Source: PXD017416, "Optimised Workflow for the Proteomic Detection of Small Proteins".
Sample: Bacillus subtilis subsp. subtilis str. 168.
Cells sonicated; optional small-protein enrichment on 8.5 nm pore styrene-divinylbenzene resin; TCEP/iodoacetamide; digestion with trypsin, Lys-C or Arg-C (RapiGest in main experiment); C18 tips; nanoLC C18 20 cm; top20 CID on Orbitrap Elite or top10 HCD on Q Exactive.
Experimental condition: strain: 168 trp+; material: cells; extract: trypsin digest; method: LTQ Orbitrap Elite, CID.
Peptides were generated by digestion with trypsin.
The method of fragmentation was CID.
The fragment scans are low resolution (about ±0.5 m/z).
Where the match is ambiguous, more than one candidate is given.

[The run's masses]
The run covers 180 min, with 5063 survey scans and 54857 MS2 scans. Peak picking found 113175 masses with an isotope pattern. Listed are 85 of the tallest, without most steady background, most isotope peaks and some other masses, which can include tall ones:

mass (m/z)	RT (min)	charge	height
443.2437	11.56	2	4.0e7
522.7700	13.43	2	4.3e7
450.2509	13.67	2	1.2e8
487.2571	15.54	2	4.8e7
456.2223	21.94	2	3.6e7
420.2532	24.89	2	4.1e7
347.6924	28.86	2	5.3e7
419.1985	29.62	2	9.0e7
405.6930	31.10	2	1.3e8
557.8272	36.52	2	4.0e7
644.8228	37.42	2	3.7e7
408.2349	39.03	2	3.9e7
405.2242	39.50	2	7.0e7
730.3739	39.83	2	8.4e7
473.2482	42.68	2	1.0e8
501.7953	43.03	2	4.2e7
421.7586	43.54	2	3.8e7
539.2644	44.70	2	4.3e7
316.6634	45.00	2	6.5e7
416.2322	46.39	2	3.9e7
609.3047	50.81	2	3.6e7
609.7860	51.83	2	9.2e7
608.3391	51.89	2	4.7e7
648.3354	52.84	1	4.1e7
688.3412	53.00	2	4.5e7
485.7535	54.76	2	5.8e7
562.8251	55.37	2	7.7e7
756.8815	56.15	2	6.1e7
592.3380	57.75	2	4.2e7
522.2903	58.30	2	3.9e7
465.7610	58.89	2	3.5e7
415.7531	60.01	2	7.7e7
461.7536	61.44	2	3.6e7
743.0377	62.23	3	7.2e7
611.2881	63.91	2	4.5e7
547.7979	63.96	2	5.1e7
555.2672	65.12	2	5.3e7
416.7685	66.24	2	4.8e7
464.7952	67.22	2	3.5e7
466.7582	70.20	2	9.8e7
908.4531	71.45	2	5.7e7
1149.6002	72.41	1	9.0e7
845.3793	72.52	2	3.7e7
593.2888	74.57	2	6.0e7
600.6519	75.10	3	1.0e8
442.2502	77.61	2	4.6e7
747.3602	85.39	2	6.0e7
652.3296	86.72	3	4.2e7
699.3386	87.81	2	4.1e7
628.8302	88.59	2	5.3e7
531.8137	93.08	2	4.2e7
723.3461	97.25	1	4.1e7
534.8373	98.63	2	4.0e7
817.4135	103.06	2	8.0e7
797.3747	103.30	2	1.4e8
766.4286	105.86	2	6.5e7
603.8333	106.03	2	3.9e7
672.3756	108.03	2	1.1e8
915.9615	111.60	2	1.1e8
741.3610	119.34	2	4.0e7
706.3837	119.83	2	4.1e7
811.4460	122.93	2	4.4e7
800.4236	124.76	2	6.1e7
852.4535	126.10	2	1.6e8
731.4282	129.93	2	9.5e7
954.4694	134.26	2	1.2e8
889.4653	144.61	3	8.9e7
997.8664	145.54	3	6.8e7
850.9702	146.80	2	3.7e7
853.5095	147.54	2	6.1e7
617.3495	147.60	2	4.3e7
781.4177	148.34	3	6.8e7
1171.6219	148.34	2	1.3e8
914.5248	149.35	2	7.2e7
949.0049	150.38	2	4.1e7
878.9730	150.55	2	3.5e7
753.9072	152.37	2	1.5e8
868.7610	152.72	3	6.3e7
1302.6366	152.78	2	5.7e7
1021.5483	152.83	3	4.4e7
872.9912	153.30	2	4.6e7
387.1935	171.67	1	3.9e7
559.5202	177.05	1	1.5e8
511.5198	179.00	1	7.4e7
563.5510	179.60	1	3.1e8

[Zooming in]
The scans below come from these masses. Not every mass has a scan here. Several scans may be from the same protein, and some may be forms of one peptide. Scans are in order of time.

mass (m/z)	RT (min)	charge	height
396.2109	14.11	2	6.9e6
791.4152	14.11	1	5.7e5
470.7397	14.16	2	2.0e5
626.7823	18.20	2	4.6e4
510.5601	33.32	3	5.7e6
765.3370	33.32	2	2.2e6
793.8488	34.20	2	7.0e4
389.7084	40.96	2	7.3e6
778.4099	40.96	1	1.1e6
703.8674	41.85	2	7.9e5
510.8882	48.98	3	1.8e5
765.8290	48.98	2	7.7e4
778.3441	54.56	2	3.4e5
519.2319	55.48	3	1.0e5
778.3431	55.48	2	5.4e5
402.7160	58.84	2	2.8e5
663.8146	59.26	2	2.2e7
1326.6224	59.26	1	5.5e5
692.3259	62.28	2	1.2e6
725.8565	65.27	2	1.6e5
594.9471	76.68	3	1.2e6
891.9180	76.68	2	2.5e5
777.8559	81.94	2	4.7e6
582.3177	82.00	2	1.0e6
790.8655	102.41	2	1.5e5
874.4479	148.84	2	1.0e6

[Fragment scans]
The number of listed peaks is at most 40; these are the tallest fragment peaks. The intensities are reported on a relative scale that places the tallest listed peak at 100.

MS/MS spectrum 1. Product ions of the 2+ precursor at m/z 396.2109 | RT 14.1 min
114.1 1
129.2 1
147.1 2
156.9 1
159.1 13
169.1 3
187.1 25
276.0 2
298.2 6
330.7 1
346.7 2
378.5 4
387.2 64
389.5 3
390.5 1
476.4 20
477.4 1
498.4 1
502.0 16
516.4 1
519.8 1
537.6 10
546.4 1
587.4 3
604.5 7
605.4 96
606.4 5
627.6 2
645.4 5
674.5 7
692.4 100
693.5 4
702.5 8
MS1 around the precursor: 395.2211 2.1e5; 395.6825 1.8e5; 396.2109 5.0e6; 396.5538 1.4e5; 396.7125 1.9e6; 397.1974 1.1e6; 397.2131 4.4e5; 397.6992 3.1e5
Ion assignments:
147.1,y1
389.5,y3
476.4,y4
605.4,y5
692.4,y6
187.1,b2
516.4,b5
645.4,b6
587.4,y5-H2O
674.5,y6-H2O
169.1,b2-H2O
298.2,b3-H2O
159.1,a2
387.2,prec-H2O 2+
477.4,y4 13C
606.4,y5 13C
693.5,y6 13C
Suggested sequence: VSESIEK (0.99)

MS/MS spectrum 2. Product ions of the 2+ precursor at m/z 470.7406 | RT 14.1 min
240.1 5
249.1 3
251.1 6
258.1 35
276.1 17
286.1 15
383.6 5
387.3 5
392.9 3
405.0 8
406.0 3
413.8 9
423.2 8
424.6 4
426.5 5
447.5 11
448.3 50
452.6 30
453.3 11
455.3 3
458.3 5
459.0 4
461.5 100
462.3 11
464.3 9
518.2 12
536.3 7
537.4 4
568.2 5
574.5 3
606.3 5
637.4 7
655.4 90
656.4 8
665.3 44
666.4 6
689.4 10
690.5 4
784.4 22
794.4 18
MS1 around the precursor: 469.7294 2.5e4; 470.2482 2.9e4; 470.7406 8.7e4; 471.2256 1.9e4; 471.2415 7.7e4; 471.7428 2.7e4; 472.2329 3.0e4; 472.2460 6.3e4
Ion assignments:
276.1,y2
518.2,y4
655.4,y5
784.4,y6
392.9,y6 2+
286.1,b2
423.2,b3
536.3,b4
665.3,b5
794.4,b6
387.3,y3-H2O
258.1,a2
461.5,prec-H2O 2+
656.4,y5 13C
666.4,b5 13C
Suggested sequence: [+57.0215]-VEHLEEK (0.85) / other (0.15)

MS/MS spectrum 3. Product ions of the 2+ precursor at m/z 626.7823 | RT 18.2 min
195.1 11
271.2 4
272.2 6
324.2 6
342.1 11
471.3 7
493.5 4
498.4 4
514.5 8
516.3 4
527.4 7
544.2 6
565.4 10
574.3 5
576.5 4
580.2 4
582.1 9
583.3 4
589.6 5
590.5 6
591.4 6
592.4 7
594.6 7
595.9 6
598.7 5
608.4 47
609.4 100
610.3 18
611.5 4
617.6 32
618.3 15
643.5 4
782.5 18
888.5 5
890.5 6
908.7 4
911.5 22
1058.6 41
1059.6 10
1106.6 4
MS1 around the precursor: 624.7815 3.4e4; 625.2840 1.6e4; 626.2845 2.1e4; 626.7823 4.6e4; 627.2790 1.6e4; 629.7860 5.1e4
Ion assignments:
782.5,y7
911.5,y8
1058.6,y9
195.1,b2
342.1,b3
471.3,b4
1106.6,b10
592.4,y5-H2O
324.2,b3-H2O
617.6,prec-H2O 2+
1059.6,y9 13C
Suggested sequence: GHFEGDAQTYK (0.99)

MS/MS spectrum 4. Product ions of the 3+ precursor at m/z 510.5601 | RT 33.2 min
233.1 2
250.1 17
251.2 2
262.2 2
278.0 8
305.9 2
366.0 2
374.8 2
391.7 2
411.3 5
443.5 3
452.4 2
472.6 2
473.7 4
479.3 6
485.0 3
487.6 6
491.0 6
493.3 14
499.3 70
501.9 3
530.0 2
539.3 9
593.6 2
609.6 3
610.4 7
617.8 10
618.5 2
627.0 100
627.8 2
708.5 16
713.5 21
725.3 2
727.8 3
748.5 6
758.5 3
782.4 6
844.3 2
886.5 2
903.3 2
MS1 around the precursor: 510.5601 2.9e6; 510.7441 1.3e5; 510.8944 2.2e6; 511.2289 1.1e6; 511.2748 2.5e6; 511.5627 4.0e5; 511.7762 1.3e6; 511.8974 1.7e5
Ion assignments:
411.3,y3
539.3,y4
610.4,y5
305.9,y5 2+
725.3,y6
782.4,y7
391.7,y7 2+
530.0,y9 2+
627.0,y11 2+
708.5,y12 2+
278.0,b2
748.5,b6
617.8,y11-H2O 2+
250.1,a2
Suggested sequence: NYGHFEGDAQTYK (0.99)

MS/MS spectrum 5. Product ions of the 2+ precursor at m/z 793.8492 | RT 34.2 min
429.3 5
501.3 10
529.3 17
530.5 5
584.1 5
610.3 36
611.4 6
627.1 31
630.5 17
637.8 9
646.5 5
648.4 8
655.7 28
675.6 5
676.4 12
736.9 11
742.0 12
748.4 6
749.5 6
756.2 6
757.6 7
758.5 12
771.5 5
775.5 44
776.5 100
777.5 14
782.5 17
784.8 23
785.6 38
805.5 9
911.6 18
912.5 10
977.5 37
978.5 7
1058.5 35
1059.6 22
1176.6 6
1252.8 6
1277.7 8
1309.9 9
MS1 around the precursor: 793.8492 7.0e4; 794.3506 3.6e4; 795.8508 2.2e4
Against scan 4, the neutral mass is about 57.03 Da heavier. The peaks in common include that scan's y5 and y7. Shifted by that mass, divided by the ion's charge: scan 4's b6 to 805.5, y11 2+ to 655.7, y12 2+ to 736.9.
Ion assignments:
610.3,y5
782.5,y7
911.6,y8
1058.5,y9
1252.8,y10
627.1,y10 2+
1309.9,y11
655.7,y11 2+
736.9,y12 2+
529.3,b4
676.4,b5
805.5,b6
977.5,b8
1176.6,b10
1277.7,b11
646.5,y11-H2O 2+
501.3,a4
648.4,a5
784.8,prec-H2O 2+
611.4,y5 13C
912.5,y8 13C
978.5,b8 13C
1059.6,y9 13C
Suggested sequence: NYGH[+57.0215]FEGDAQTYK (0.85) / [+57.0215]-NYGHFEGDAQTYK (0.05)
Same sequence; the site is what is uncertain.

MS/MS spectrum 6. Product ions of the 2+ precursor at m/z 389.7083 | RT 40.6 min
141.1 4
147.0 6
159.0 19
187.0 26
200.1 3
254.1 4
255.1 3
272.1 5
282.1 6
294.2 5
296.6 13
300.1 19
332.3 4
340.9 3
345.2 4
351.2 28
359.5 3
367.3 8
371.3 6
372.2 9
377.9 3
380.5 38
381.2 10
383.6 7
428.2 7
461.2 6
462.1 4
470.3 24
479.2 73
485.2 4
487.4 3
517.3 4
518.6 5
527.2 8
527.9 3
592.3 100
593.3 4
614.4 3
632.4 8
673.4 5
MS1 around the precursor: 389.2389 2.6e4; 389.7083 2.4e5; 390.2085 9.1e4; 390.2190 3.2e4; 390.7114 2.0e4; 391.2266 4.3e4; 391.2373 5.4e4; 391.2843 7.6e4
Ion assignments:
147.0,y1
294.2,y2
351.2,y3
479.2,y4
592.3,y5
296.6,y5 2+
332.3,y6 2+
187.0,b2
300.1,b3
428.2,b4
485.2,b5
632.4,b6
461.2,y4-H2O
282.1,b3-H2O
614.4,b6-H2O
159.0,a2
272.1,a3
380.5,prec-H2O 2+
593.3,y5 13C
Suggested sequence: DAIQGFK (0.99)

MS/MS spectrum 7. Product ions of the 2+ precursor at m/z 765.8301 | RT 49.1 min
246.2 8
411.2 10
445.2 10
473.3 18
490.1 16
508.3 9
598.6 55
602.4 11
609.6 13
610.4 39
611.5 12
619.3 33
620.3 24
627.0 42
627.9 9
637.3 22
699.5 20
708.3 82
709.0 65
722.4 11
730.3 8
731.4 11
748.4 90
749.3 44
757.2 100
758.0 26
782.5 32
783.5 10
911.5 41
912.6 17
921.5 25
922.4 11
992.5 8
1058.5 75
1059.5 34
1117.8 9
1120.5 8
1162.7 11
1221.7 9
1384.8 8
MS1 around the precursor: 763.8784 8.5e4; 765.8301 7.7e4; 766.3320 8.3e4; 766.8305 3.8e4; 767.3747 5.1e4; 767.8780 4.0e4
Compared with scan 4, this peptide measures about 0.99 Da heavier. Recurring here: scan 4's y3, y5, y7, y11 2+ and y12 2+.
Ion assignments:
411.2,y3
610.4,y5
782.5,y7
911.5,y8
1058.5,y9
598.6,y10 2+
627.0,y11 2+
708.3,y12 2+
473.3,b4
620.3,b5
921.5,b8
992.5,b9
1120.5,b10
1221.7,b11
1384.8,b12
699.5,y12-H2O 2+
731.4,b6-H2O
445.2,a4
602.4,b5-H2O or b11-H2O 2+
757.2,prec-H2O 2+
611.5,y5 13C
783.5,y7 13C
912.6,y8 13C
922.4,b8 13C
1059.5,y9 13C
Suggested sequence: N[+0.9840]YGHFEGDAQTYK (0.98)

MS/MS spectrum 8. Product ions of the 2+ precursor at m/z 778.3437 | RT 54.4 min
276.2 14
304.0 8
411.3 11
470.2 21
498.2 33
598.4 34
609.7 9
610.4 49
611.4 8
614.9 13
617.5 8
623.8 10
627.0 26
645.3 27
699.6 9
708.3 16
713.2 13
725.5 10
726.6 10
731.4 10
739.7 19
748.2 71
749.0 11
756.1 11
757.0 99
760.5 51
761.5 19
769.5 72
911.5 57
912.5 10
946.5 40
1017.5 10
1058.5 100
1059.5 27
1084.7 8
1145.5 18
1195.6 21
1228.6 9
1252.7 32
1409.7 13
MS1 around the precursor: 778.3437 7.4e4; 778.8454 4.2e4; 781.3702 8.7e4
Compared with scan 4, the neutral mass is about 26.01 Da heavier. Recurring here: that scan's y3, y5, y6 and y11 2+.
Ion assignments:
411.3,y3
610.4,y5
725.5,y6
911.5,y8
1058.5,y9
1195.6,y10
598.4,y10 2+
1252.7,y11
627.0,y11 2+
498.2,b4
645.3,b5
946.5,b8
1017.5,b9
1145.5,b10
623.8,b11 2+
1409.7,b12
699.6,y12-H2O 2+
1228.6,b11-H2O
276.2,a2
470.2,a4
617.5,a5
708.3,y6-NH3 or y12 2+
769.5,prec-H2O 2+
611.4,y5 13C
912.5,y8 13C
1059.5,y9 13C
Suggested sequence: [+26.0157]-NYGHFEGDAQTYK (0.90)

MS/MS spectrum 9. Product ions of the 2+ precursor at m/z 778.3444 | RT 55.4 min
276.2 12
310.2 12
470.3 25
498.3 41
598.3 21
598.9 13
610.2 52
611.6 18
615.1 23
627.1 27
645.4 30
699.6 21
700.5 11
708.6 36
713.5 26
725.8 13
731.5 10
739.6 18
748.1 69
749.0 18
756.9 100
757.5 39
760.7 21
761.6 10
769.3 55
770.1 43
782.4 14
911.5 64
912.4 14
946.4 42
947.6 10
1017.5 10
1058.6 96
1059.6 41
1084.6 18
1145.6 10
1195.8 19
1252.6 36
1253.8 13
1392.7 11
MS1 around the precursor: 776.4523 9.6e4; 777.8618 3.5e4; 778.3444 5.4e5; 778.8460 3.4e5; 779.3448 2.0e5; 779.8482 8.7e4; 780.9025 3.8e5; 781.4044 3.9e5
Same precursor as scan 8. Shared peaks include scan 8's b10, y5, y8, y9, y10, y10 2+, y11 and y11 2+.
Ion assignments:
310.2,y2
610.2,y5
782.4,y7
911.5,y8
1058.6,y9
1195.8,y10
598.3,y10 2+
1252.6,y11
627.1,y11 2+
708.6,y12 2+
498.3,b4
645.4,b5
946.4,b8
1017.5,b9
1145.6,b10
699.6,y12-H2O 2+
1392.7,b12-NH3
276.2,a2
470.3,a4
769.3,prec-H2O 2+
912.4,y8 13C
947.6,b8 13C
1059.6,y9 13C
1253.8,y11 13C
Suggested sequence: [+26.0157]-NYGHFEGDAQTYK (0.90)

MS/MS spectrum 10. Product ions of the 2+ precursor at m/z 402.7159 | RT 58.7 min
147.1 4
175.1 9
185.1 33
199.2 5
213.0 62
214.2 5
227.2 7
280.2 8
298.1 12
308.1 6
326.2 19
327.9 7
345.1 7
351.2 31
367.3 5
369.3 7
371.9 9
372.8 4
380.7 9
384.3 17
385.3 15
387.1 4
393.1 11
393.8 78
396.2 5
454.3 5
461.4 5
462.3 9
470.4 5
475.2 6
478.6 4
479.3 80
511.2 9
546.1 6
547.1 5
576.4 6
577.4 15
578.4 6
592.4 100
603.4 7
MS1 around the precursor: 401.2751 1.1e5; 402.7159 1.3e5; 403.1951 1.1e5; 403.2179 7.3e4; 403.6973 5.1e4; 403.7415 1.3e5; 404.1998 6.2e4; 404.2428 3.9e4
Relative to scan 6, the neutral mass is about 26.02 Da heavier. The peaks in common include that scan's y1, y3, y4 and y5. Shifted by that mass: scan 6's b2 to 213.0, b3 to 326.2, b4 to 454.3, b5 to 511.2.
Ion assignments:
147.1,y1
351.2,y3
479.3,y4
592.4,y5
213.0,b2
326.2,b3
454.3,b4
511.2,b5
462.3,y4-NH3
308.1,b3-H2O
185.1,a2
298.1,a3
393.8,prec-H2O 2+
Suggested sequence: [+26.0157]-DAIQGFK (0.80) / other (0.20)

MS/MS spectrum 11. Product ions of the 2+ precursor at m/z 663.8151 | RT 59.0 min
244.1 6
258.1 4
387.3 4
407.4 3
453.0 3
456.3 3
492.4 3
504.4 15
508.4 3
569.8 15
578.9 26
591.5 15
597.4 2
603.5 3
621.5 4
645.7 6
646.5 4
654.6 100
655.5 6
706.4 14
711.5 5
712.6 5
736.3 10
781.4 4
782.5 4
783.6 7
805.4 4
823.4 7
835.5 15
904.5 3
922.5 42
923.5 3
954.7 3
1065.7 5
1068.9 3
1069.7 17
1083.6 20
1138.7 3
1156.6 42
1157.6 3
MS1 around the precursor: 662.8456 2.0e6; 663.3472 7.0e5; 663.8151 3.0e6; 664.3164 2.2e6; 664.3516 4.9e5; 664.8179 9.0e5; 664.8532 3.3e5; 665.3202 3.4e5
Ion assignments:
244.1,y2
407.4,y3
504.4,y4
591.5,y5
706.4,y6
835.5,y7
922.5,y8
1069.7,y9
1156.6,y10
578.9,y10 2+
258.1,b3
492.4,b5
621.5,b6
736.3,b7
823.4,b8
1083.6,b10
904.5,y8-H2O
1138.7,y10-H2O
569.8,y10-H2O 2+
387.3,b4-H2O
603.5,b6-H2O
805.4,b8-H2O
1065.7,b10-H2O
654.6,prec-H2O 2+
923.5,y8 13C
1157.6,y10 13C
Suggested sequence: AVSFSEDSPYPK (0.99)

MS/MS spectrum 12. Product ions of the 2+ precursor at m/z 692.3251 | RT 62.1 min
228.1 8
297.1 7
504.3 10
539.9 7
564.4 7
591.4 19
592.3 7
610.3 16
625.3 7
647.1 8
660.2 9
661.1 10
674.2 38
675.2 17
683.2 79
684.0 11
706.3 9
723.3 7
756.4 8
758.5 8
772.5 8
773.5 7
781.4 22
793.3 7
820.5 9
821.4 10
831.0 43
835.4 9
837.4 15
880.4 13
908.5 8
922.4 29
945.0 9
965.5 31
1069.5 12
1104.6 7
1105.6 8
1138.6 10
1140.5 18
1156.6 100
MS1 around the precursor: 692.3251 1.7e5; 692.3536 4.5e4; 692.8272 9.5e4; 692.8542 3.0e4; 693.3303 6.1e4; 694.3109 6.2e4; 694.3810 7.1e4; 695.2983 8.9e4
Against scan 11, the neutral mass is about 57.02 Da heavier. The peaks in common include scan 11's y4, y5, y6, y7, y8, y9 and y10. Moved by the same mass: scan 11's b7 to 793.3, b8 to 880.4, b10 to 1140.5.
Ion assignments:
504.3,y4
591.4,y5
706.3,y6
835.4,y7
922.4,y8
1069.5,y9
1156.6,y10
228.1,b2
793.3,b7
880.4,b8
1140.5,b10
1138.6,y10-H2O
297.1,b3-H2O
683.2,prec-H2O 2+
592.3,y5 13C
Suggested sequence: [+57.0215]-AVSFSEDSPYPK (0.60) / other (0.40)

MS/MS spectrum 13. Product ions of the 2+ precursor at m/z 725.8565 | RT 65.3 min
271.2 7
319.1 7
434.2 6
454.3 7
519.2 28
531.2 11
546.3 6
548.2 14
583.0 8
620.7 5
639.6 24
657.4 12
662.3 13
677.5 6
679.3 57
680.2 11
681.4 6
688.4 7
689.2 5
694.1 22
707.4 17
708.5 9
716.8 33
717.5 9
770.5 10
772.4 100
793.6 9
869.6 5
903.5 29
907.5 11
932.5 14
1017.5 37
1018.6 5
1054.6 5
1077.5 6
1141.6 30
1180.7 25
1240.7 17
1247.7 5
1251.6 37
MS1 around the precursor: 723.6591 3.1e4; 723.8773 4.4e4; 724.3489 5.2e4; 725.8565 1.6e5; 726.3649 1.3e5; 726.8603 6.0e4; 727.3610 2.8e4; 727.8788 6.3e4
Ion assignments:
319.1,y3
519.2,y5
772.4,y8
903.5,y9
1017.5,y10
1180.7,y11
1251.6,y12
271.2,b3
434.2,b4
548.2,b5
679.3,b6
932.5,b9
1247.7,b12
657.4,y7-H2O
531.2,b5-NH3
662.3,b6-NH3
716.8,prec-H2O 2+
680.2,b6 13C
1018.6,y10 13C
Suggested sequence: [+57.0215]-AAAYNMPGVTVDGK (0.55) / other (0.45)

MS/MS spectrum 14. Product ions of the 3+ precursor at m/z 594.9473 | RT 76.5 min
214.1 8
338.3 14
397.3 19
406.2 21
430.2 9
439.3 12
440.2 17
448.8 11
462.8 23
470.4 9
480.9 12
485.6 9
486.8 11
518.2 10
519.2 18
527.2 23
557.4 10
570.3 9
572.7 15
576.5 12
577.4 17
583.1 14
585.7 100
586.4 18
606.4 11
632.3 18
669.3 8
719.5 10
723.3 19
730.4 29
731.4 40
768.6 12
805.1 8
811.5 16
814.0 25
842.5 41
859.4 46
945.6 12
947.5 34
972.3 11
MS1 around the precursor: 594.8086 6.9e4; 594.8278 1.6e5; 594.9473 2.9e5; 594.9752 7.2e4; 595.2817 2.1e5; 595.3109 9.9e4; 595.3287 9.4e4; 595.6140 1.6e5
Ion assignments:
338.3,y2
439.3,y3
570.3,y4
730.4,y5
859.4,y6
430.2,y6 2+
972.3,y7
486.8,y7 2+
811.5,b9
406.2,b9 2+
462.8,b10 2+
527.2,b11 2+
723.3,b14 2+
805.1,b15 2+
440.2,b5-NH3
397.3,b9-H2O 2+
Suggested sequence: ARN[+0.9840]GGGPSLIEC[+57.0215]MTYR (0.90)

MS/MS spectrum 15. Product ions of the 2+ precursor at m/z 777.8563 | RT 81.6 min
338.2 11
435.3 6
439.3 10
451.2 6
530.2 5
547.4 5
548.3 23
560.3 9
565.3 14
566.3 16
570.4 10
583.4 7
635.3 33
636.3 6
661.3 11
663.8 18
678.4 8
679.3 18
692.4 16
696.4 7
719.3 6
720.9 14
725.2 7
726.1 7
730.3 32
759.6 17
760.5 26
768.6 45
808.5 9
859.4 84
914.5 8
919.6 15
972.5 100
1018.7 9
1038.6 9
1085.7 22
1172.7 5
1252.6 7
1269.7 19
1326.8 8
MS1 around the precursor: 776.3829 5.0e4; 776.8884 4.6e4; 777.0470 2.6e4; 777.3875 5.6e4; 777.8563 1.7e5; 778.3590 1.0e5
Compared with scan 14, the neutral mass is about 228.12 Da lighter. Recurring here: that scan's y2, y3, y4, y5, y6 and y7. Shifted by that mass: scan 14's b9 to 583.4 (b7 here).
Ion assignments:
338.2,y2
439.3,y3
570.4,y4
730.3,y5
859.4,y6
972.5,y7
1085.7,y8
1172.7,y9
1269.7,y10
635.3,y10 2+
1326.8,y11
663.8,y11 2+
692.4,y12 2+
720.9,y13 2+
583.4,b7
696.4,b8
1252.6,y10-NH3
565.3,b7-H2O
566.3,b7-NH3
678.4,b8-H2O
679.3,b8-NH3
808.5,b9-NH3
768.6,prec-H2O 2+
Suggested sequence: NGGGPSLIEC[+57.0215]MTYR (0.99)

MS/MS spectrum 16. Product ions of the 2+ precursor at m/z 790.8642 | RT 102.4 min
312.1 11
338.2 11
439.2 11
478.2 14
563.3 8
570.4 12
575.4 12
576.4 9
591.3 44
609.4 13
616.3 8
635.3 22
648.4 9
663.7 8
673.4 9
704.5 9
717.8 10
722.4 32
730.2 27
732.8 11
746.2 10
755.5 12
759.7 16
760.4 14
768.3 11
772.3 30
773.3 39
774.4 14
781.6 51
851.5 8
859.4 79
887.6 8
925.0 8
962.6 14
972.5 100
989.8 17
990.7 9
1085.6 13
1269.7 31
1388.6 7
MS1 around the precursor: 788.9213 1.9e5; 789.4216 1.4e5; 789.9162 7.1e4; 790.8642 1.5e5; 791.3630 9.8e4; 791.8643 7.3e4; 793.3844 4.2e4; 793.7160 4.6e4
Compared with scan 15, the neutral mass is about 26.02 Da heavier. Shared peaks include scan 15's y4, y5, y6, y7, y8, y10, y10 2+ and y11 2+. Shifted by that mass: that scan's b7 to 609.4, b8 to 722.4.
Ion assignments:
338.2,y2
439.2,y3
570.4,y4
730.2,y5
859.4,y6
972.5,y7
1085.6,y8
1269.7,y10
635.3,y10 2+
663.7,y11 2+
312.1,b4
609.4,b7
722.4,b8
851.5,b9
478.2,b6-H2O
591.3,b7-H2O
704.5,b8-H2O
1388.6,b13-H2O
781.6,prec-H2O 2+
Suggested sequence: [+26.0157]-NGGGPSLIEC[+57.0215]MTYR (0.85) / other (0.15)

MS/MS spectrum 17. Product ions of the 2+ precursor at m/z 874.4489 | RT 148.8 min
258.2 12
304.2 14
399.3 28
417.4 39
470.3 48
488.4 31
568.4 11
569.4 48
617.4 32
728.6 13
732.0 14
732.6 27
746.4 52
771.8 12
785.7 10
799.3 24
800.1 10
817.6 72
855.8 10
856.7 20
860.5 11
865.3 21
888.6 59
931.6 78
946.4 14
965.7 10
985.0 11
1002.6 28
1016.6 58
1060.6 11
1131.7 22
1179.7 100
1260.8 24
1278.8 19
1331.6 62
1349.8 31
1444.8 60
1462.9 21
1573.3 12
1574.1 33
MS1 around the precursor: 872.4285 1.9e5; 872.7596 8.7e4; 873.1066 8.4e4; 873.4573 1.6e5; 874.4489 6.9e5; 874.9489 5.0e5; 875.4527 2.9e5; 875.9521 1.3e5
Ion assignments:
304.2,y2
417.4,y3
488.4,y4
617.4,y5
746.4,y6
817.6,y7
888.6,y8
1016.6,y9
1179.7,y10
1278.8,y11
1349.8,y12
1462.9,y13
732.0,y13 2+
399.3,b3
470.3,b4
569.4,b5
732.6,b6
860.5,b7
931.6,b8
1002.6,b9
1131.7,b10
1260.8,b11
1331.6,b12
1444.8,b13
1574.1,b14
728.6,y6-H2O
258.2,a2
865.3,prec-H2O 2+
Suggested sequence: [+57.0215]-DILAVYQAAEEAIER (0.75) / other (0.25)

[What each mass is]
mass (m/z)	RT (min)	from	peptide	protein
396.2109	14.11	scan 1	VSESIEK	acoA
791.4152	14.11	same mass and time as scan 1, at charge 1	VSESIEK	acoA
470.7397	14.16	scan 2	[+57.0215]-VEHLEEK	acoA
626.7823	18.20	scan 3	GHFEGDAQTYK	acoA
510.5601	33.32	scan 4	NYGHFEGDAQTYK	acoA
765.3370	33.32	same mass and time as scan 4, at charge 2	NYGHFEGDAQTYK	acoA
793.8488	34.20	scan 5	NYGH[+57.0215]FEGDAQTYK (site uncertain)	acoA
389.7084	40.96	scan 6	DAIQGFK	acoA
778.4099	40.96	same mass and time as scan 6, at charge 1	DAIQGFK	acoA
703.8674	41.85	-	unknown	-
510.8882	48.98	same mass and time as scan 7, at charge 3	N[+0.9840]YGHFEGDAQTYK	acoA
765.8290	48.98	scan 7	N[+0.9840]YGHFEGDAQTYK	acoA
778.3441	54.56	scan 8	[+26.0157]-NYGHFEGDAQTYK	acoA
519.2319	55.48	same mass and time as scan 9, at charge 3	[+26.0157]-NYGHFEGDAQTYK	acoA
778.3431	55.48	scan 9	[+26.0157]-NYGHFEGDAQTYK	acoA
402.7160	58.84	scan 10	[+26.0157]-DAIQGFK (uncertain)	acoA, if the peptide is right
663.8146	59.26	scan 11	AVSFSEDSPYPK	acoA
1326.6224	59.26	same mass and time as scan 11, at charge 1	AVSFSEDSPYPK	acoA
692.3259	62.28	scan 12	[+57.0215]-AVSFSEDSPYPK (uncertain)	acoA, if the peptide is right
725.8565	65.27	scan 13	[+57.0215]-AAAYNMPGVTVDGK (uncertain)	acoA, if the peptide is right
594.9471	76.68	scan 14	ARN[+0.9840]GGGPSLIEC[+57.0215]MTYR	acoA
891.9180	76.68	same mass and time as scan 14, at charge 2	ARN[+0.9840]GGGPSLIEC[+57.0215]MTYR	acoA
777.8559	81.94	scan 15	NGGGPSLIEC[+57.0215]MTYR	acoA
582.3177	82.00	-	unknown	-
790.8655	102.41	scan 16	[+26.0157]-NGGGPSLIEC[+57.0215]MTYR	acoA
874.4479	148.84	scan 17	[+57.0215]-DILAVYQAAEEAIER (uncertain)	acoA, if the peptide is right

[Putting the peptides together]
- Scans 1, 2, 3, 4, 5, 6, 7, 8, 9, 11, 14, 15 and 16: 8 peptides of Acetoin:2,6-dichlorophenolindophenol oxidoreductase subunit alpha (acoA, O31404). These scans cover residues 232-260, 266-279 and 298-316 of its 333 residues. Scans 10, 12, 13 and 17 may belong here too.